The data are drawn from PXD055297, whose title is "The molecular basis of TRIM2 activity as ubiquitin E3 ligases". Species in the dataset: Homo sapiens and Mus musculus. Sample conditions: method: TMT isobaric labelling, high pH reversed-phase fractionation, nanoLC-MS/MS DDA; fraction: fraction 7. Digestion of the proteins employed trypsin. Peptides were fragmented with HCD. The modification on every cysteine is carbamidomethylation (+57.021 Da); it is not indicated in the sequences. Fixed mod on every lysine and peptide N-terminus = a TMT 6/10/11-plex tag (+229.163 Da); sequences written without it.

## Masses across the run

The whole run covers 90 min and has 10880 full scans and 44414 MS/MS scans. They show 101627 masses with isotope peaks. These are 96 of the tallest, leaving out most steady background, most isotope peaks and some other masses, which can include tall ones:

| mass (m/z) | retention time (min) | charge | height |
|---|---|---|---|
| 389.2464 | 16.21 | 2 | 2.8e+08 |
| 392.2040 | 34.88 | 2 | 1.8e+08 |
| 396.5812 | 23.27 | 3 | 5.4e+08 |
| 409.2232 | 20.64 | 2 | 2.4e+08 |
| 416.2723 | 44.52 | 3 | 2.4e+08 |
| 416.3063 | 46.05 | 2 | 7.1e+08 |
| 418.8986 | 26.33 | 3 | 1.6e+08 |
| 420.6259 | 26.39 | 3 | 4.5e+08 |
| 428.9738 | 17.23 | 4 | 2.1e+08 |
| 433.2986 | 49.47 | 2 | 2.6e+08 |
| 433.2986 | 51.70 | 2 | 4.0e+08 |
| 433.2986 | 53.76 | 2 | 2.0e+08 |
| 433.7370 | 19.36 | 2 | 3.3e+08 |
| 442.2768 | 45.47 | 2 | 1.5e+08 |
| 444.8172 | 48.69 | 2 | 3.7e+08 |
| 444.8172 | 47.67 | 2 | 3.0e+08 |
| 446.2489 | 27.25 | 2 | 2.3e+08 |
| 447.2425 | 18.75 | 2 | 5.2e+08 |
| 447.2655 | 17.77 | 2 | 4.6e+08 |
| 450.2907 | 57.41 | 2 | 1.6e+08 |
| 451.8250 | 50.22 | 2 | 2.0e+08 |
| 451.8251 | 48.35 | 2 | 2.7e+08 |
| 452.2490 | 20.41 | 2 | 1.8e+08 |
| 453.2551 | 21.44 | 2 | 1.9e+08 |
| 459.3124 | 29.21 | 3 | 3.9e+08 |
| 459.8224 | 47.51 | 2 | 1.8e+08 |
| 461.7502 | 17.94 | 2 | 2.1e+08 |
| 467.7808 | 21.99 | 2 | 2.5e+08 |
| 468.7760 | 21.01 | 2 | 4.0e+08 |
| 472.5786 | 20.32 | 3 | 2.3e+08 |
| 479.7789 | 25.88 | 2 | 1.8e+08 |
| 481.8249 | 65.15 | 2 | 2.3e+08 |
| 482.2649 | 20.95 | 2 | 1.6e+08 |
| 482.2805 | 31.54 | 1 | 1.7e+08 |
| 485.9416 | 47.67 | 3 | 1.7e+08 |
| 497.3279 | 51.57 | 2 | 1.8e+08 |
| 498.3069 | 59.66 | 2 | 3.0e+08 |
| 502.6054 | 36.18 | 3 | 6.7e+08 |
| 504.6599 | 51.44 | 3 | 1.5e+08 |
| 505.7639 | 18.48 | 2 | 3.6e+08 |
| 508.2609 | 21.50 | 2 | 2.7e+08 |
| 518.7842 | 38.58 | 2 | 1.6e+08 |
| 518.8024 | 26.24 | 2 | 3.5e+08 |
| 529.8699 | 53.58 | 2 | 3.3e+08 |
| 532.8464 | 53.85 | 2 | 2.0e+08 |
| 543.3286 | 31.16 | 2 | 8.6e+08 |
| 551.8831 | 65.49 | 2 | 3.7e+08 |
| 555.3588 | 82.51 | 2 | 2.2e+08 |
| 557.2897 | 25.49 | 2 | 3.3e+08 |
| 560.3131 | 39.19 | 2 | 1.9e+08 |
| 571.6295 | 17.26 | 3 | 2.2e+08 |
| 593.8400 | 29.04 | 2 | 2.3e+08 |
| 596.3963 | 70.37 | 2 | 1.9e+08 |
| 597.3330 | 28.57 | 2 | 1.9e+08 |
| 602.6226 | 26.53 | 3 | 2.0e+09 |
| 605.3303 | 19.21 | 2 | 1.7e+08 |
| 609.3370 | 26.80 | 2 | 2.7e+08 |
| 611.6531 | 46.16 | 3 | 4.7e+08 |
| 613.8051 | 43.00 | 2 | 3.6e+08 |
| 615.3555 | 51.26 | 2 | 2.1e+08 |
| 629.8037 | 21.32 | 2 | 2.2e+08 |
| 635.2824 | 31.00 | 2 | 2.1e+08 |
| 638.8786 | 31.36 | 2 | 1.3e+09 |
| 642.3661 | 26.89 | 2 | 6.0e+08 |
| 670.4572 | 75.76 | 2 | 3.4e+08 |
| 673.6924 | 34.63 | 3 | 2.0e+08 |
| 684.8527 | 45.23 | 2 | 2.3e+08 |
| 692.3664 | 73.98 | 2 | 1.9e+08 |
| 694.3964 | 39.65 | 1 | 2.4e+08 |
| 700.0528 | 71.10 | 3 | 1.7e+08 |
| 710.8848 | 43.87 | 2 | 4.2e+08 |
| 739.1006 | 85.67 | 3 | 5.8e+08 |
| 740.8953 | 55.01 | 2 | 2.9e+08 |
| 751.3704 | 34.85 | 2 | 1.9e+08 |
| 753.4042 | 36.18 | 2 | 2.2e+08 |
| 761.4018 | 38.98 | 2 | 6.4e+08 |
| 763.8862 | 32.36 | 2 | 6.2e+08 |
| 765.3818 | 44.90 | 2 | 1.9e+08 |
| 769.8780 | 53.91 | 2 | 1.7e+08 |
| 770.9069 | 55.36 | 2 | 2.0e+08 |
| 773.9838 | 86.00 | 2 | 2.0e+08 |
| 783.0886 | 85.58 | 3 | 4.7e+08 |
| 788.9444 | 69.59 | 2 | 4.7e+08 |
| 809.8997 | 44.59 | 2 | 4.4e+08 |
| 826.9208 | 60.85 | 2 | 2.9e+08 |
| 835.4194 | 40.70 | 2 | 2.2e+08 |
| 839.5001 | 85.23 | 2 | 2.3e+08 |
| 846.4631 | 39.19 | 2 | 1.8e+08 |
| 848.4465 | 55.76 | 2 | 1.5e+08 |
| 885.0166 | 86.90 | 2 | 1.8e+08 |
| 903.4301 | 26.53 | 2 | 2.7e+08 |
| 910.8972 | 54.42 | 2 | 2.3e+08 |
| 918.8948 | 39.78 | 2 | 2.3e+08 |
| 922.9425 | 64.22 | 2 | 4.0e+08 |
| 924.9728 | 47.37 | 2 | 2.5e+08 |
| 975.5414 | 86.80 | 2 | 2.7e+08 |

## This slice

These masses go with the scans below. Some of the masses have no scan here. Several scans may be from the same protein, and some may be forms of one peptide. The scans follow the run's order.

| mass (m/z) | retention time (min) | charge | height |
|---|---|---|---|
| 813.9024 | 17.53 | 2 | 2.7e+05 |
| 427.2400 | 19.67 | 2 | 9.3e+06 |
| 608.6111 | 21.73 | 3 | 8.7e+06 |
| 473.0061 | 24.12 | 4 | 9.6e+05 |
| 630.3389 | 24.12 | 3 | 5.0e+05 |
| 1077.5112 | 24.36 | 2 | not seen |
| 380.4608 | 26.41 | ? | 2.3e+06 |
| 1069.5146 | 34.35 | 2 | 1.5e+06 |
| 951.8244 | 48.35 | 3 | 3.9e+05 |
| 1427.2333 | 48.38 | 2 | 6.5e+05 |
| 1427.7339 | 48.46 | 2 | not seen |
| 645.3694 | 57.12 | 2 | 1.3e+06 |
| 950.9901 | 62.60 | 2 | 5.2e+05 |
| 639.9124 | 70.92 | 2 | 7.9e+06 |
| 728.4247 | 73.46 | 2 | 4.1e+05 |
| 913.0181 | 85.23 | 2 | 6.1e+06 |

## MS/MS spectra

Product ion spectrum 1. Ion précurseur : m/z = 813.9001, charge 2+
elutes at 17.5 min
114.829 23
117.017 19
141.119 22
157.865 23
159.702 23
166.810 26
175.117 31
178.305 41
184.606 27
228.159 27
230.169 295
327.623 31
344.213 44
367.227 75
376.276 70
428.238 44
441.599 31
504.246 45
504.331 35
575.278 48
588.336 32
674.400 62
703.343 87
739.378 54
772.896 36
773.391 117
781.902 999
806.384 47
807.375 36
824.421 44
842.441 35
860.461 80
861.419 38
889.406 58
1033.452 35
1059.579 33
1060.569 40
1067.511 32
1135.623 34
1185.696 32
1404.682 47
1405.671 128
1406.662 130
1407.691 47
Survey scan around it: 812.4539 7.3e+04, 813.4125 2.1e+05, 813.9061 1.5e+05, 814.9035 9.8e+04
Top candidate: NCAQGEGSM[+15.9949]AK
Confidence: fairly confident, 90%
Protein: (E3-independent) E2 ubiquitin-conjugating enzyme UBE2O (Ube2o, Q6ZPJ3)
Fragment ions: 230.169 tag ion, 344.213 b1, 376.276 y1, 504.246 b2, 575.278 b3, 674.400 y5-CH4SO, 703.343 b4, 781.902 precursor-CH4SO++, 889.406 b6, 1033.452 b8

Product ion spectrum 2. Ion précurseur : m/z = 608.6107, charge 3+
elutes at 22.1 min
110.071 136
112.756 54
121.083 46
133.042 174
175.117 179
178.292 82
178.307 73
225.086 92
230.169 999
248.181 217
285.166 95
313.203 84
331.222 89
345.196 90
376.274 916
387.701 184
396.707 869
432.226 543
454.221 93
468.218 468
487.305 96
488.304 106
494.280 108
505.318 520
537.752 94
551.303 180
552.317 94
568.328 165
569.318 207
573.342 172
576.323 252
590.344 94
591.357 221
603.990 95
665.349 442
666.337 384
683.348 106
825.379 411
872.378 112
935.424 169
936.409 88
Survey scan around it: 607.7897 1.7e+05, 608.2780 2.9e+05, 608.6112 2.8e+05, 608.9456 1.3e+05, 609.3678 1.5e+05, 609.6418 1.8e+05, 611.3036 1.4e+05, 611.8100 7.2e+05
Top candidate: no confident match

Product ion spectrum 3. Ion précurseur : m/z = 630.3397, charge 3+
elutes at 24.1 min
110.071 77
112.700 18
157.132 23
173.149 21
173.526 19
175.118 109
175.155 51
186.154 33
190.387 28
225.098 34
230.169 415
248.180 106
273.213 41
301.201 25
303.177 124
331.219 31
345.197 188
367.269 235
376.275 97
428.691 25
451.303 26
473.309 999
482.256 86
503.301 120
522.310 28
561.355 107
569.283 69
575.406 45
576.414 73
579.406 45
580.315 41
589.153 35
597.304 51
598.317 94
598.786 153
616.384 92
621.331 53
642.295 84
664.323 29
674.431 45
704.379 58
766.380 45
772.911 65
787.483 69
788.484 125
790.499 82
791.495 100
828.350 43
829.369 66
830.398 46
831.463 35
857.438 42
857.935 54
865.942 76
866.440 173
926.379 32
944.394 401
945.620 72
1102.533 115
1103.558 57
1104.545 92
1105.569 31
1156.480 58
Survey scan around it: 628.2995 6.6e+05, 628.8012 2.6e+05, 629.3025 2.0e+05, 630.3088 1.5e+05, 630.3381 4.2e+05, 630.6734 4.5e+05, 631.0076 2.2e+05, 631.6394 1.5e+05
Top candidate: DHSMEDPDKK
Confidence: confident, 99%
Protein: (E3-independent) E2 ubiquitin-conjugating enzyme UBE2O (Ube2o, Q6ZPJ3)
Fragment ions: 110.071 immonium H, 225.098 internal HS, 230.169 tag ion, 345.197 b1, 367.269 y2++, 376.275 y1, 473.309 y4++, 482.256 b2, 522.310 y5-NH3++, 569.283 b3, 704.379 y8++, 772.911 y9++, 829.369 b5, 926.379 b6-H2O, 944.394 b6, 945.620 y4, 1156.480 b8

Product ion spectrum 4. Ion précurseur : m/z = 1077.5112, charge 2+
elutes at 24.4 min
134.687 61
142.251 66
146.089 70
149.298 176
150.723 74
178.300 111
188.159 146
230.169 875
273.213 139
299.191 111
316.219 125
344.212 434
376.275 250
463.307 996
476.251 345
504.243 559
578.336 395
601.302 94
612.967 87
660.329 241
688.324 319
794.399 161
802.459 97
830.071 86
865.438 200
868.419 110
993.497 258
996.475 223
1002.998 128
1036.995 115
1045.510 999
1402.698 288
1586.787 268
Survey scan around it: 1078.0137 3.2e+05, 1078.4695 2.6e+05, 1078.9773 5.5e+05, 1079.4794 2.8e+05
Top candidate: NCPSPM[+15.9949]QTGAATDDSK
Confidence: confident, 99%
Protein: ELAV-like protein 4 (Elavl4, Q61701)
Fragment ions: 230.169 tag ion, 316.219 a1, 344.212 b1, 376.275 y1, 463.307 y2, 476.251 a2, 504.243 b2, 578.336 y3, 601.302 b3, 660.329 a4, 688.324 b4, 794.399 y5, 865.438 y6, 868.419 b6-CH4SO, 993.497 y8, 996.475 b7-CH4SO, 1045.510 precursor-CH4SO++, 1402.698 y12-CH4SO, 1586.787 y14-CH4SO

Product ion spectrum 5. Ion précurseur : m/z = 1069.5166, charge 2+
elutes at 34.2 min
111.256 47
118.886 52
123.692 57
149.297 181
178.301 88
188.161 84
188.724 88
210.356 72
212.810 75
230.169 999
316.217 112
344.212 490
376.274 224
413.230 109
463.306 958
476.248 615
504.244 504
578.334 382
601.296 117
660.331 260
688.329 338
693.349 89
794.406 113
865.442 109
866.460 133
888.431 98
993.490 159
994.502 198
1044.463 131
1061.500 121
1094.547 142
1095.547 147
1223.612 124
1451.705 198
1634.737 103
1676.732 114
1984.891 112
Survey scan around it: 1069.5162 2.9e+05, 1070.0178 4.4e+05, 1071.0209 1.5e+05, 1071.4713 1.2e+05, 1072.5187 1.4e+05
Compared with scan 4, the neutral mass is about 15.99 Da lighter. Recurring here: scan 4's b3, b4, y1, y2, y3, y5, y6 and y8.
Top candidate: NCPSPMQTGAATDDSK
Confidence: confident, 99%
Protein: ELAV-like protein 4 (Elavl4, Q61701)
Fragment ions: 230.169 tag ion, 316.217 a1, 344.212 b1, 376.274 y1, 463.306 y2, 476.248 a2, 504.244 b2, 578.334 y3, 601.296 b3, 660.331 a4, 688.329 b4, 693.349 y4, 794.406 y5, 865.442 y6, 993.490 y8, 1044.463 b7, 1094.547 y9, 1095.547 y9 iso1

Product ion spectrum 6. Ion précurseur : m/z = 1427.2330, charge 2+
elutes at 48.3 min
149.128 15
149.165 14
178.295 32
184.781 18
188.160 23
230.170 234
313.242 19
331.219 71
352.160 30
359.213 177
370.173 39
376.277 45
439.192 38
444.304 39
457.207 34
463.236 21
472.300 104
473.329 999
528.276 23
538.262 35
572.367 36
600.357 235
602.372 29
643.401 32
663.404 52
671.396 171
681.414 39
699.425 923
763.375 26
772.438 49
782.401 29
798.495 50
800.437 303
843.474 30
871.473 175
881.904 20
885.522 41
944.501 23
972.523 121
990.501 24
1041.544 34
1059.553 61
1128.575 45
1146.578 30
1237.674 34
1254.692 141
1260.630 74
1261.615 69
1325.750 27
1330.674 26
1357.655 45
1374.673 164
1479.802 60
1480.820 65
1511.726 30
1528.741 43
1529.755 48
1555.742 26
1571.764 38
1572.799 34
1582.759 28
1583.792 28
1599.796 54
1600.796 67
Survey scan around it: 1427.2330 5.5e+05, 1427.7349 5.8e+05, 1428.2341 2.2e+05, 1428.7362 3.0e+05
Top candidate: ELQAEATSSNNPGAPGTNSVPEPK
Confidence: confident, 99%
Protein: UBX domain-containing protein 6 (Ubxn6, Q99PL6)
Fragment ions: 230.170 tag ion, 331.219 a1, 359.213 b1, 370.173 internal PGTN, 376.277 y1, 444.304 a2, 457.207 internal PGTNS, 472.300 b2, 473.329 y2, 572.367 a3, 600.357 b3, 602.372 y3, 643.401 a4, 671.396 b4, 681.414 y4-H2O, 699.425 y4, 772.438 a5, 798.495 y5, 800.437 b5, 843.474 a6, 871.473 b6, 885.522 y6, 972.523 b7, 1041.544 b8-H2O, 1059.553 b8, 1128.575 b9-H2O, 1146.578 b9, 1237.674 y10-NH3, 1254.692 y10, 1260.630 b10, 1357.655 b11-NH3, 1374.673 b11, 1479.802 y13, 1511.726 b13-NH3, 1528.741 b13, 1529.755 b13 iso1, 1582.759 b14-NH3, 1599.796 b14, 1600.796 b14 iso1

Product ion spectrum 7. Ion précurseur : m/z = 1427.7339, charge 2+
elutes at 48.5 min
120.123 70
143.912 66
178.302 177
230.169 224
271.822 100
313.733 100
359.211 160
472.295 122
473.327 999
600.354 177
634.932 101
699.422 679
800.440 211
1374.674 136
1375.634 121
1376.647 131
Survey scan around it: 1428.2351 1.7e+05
Top candidate: ELQAEATSSNNPGAPGTNSVPEPK via the M+1 peak
Confidence: fairly confident, 90%
Protein: UBX domain-containing protein 6 (Ubxn6, Q99PL6)
Fragment ions: 230.169 tag ion, 359.211 b1, 472.295 b2, 473.327 y2, 600.354 b3, 699.422 y4, 800.440 b5, 1374.674 b11

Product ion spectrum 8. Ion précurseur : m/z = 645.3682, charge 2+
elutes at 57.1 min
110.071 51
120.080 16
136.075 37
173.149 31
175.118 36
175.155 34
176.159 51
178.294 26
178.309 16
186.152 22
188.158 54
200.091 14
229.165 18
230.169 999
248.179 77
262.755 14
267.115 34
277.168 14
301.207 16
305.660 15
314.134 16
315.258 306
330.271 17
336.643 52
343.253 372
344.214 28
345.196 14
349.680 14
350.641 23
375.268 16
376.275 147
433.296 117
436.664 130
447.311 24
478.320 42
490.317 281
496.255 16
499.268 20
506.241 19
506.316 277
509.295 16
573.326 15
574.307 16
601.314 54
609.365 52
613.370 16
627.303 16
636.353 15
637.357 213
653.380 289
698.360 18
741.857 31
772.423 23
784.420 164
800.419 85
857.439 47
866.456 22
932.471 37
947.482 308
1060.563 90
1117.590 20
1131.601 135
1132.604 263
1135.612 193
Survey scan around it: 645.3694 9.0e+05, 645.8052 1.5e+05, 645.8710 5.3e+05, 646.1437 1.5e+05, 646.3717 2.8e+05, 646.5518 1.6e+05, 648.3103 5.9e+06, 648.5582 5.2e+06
Top candidate: IYMYGGK
Confidence: confident, 99%
Protein: Attractin (Atrn, Q9WU60)
Fragment ions: 136.075 immonium Y, 230.169 tag ion, 315.258 a1, 343.253 b1, 376.275 y1, 433.296 y2, 478.320 a2, 490.317 y3, 506.316 b2, 609.365 a3, 637.357 b3, 653.380 y4, 772.423 a4, 784.420 y5, 800.419 b4, 857.439 b5, 947.482 y6

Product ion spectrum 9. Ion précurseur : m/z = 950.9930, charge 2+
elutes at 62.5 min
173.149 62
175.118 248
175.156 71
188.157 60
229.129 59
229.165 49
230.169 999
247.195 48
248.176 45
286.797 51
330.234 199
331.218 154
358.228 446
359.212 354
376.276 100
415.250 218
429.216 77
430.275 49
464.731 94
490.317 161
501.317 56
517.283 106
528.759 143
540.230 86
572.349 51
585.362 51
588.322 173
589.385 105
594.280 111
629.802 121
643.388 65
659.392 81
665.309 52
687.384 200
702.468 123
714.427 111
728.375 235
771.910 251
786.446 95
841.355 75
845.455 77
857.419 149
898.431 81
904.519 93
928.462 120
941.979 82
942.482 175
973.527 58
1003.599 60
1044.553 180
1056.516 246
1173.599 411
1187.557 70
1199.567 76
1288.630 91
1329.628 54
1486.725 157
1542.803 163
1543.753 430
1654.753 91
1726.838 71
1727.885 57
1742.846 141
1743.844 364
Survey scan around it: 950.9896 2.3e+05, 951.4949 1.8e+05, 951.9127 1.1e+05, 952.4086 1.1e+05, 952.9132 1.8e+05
Top candidate: QGPTDEAQMAAAAALAR
Confidence: confident, 99%
Protein: UBX domain-containing protein 6 (Ubxn6, Q99PL6)
Fragment ions: 175.118 y1, 229.129 y2-NH3, 230.169 tag ion, 330.234 a1, 358.228 b1, 415.250 b2, 430.275 y4, 501.317 y5, 572.349 y6, 643.388 y7, 714.427 y8, 728.375 b5, 845.455 y9, 857.419 b6, 928.462 b7, 941.979 precursor-H2O++, 942.482 precursor-NH3++, 973.527 y10, 1044.553 y11, 1056.516 b8, 1173.599 y12, 1187.557 b9, 1288.630 y13, 1329.628 b11, 1486.725 y15, 1543.753 y16, 1726.838 b16

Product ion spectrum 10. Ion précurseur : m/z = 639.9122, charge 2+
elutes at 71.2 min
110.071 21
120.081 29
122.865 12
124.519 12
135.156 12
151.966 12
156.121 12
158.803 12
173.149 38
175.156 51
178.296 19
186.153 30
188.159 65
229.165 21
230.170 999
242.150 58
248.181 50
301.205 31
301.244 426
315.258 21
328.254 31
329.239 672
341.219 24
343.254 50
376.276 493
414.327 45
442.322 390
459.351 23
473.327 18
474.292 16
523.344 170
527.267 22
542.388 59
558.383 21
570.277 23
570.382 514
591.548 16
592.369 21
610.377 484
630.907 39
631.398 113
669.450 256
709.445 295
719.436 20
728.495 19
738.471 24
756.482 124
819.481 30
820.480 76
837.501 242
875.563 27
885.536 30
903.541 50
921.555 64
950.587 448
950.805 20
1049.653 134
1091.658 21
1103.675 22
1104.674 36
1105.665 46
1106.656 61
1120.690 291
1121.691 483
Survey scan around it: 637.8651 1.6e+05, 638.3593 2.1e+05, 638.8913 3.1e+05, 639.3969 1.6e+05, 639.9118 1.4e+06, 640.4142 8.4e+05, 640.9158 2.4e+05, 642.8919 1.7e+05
Top candidate: VLQVSFK
Confidence: confident, 99%
Protein: ELAV-like protein 4 (Elavl4, Q61701) (or a close relative)
Fragment ions: 120.081 immonium F, 230.170 tag ion, 242.150 internal LQ, 301.244 a1, 329.239 b1, 341.219 internal LQV, 376.276 y1, 414.327 a2, 442.322 b2, 523.344 y2, 542.388 a3, 570.382 b3, 592.369 y3-H2O, 610.377 y3, 630.907 precursor-H2O++, 631.398 precursor-NH3++, 669.450 b4, 709.445 y4, 738.471 b5-H2O, 756.482 b5, 820.480 y5-NH3, 837.501 y5, 885.536 b6-H2O, 950.587 y6

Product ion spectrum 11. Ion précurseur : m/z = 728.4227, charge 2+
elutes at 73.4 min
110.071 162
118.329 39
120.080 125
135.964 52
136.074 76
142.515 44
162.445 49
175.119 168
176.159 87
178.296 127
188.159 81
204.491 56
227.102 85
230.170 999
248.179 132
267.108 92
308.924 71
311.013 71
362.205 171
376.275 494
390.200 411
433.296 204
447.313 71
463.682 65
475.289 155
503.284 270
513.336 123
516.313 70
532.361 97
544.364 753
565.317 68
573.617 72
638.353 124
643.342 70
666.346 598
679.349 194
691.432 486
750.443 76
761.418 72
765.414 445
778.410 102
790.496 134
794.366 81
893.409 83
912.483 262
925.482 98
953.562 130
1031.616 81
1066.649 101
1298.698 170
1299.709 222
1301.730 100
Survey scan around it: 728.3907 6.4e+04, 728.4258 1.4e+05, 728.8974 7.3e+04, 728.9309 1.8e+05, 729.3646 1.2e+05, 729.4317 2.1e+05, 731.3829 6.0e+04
Top candidate: CLYVFPAK
Confidence: confident, 99%
Protein: (E3-independent) E2 ubiquitin-conjugating enzyme UBE2O (Ube2o, Q6ZPJ3)
Fragment ions: 120.080 immonium F, 136.074 immonium Y, 230.170 tag ion, 362.205 a1, 376.275 y1, 390.200 b1, 447.313 y2, 475.289 a2, 503.284 b2, 544.364 y3, 638.353 a3, 666.346 b3, 691.432 y4, 765.414 b4, 790.496 y5, 912.483 b5, 953.562 y6, 1066.649 y7

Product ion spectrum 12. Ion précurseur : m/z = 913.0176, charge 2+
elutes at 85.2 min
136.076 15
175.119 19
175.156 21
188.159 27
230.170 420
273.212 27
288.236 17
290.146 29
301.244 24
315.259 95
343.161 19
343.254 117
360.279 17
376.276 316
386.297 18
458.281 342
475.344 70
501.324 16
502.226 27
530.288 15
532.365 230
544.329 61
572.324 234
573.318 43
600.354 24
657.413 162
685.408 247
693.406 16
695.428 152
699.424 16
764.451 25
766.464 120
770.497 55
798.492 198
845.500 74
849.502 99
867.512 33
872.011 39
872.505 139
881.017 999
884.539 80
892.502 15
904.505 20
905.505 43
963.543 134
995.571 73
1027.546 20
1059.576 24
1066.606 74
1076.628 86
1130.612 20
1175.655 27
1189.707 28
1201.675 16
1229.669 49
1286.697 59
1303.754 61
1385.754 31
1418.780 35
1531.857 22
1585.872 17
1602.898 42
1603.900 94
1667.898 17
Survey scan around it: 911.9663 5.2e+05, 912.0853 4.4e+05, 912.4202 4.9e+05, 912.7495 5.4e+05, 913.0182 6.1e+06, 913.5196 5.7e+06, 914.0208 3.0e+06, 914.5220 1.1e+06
Top candidate: LDNLLNM[+15.9949]AYGVK
Confidence: confident, 99%
Protein: ELAV-like protein 4 (Elavl4, Q61701) (or a close relative)
Fragment ions: 136.076 immonium Y, 230.170 tag ion, 315.259 a1, 343.161 internal DNL, 343.254 b1, 376.276 y1, 458.281 b2, 475.344 y2, 532.365 y3, 544.329 a3, 572.324 b3, 657.413 a4, 685.408 b4, 695.428 y4, 766.464 y5, 770.497 a5, 798.492 b5, 849.502 y6-CH4SO, 881.017 precursor-CH4SO++, 904.505 precursor-NH3++, 963.543 y7-CH4SO, 995.571 b7-CH4SO, 1027.546 y7, 1059.576 b7, 1066.606 b8-CH4SO, 1076.628 y8-CH4SO, 1130.612 b8, 1189.707 y9-CH4SO, 1229.669 b9-CH4SO, 1286.697 b10-CH4SO, 1303.754 y10-CH4SO, 1385.754 b11-CH4SO, 1418.780 y11-CH4SO

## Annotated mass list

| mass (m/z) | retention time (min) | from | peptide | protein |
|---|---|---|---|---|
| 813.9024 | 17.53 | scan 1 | NCAQGEGSM[+15.9949]AK | Ube2o |
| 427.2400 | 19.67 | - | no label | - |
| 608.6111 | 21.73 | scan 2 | no label | - |
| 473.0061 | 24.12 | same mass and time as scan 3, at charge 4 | DHSMEDPDKK | Ube2o |
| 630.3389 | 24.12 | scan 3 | DHSMEDPDKK | Ube2o |
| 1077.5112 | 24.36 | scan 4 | NCPSPM[+15.9949]QTGAATDDSK | Elavl4 |
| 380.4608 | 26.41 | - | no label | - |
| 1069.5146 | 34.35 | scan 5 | NCPSPMQTGAATDDSK | Elavl4 |
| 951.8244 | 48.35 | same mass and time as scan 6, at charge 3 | ELQAEATSSNNPGAPGTNSVPEPK | Ubxn6 |
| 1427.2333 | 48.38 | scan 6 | ELQAEATSSNNPGAPGTNSVPEPK | Ubxn6 |
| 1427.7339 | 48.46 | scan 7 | ELQAEATSSNNPGAPGTNSVPEPK via the M+1 peak | Ubxn6 |
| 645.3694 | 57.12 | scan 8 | IYMYGGK | Atrn |
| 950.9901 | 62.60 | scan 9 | QGPTDEAQMAAAAALAR | Ubxn6 |
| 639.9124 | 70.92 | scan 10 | VLQVSFK | Elavl4 (or a close relative) |
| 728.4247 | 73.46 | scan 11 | CLYVFPAK | Ube2o |
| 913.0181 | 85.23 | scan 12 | LDNLLNM[+15.9949]AYGVK | Elavl4 (or a close relative) |

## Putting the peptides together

- Scans 1, 3 and 11: 3 peptides of (E3-independent) E2 ubiquitin-conjugating enzyme UBE2O (Ube2o, Q6ZPJ3). These scans cover residues 348-355, 369-379 and 404-413 of its 1288 residues.
- Scans 4, 5, 10 and 12: 3 peptides of ELAV-like protein 4 (Elavl4, Q61701). These scans cover residues 35-50, 251-262 and 372-378 of its 385 residues. 2 of the peptides could also come from a close relative.
- Scans 6, 7 and 9: 2 peptides of UBX domain-containing protein 6 (Ubxn6, Q99PL6). These scans cover residues 46-62 and 86-109 of its 442 residues.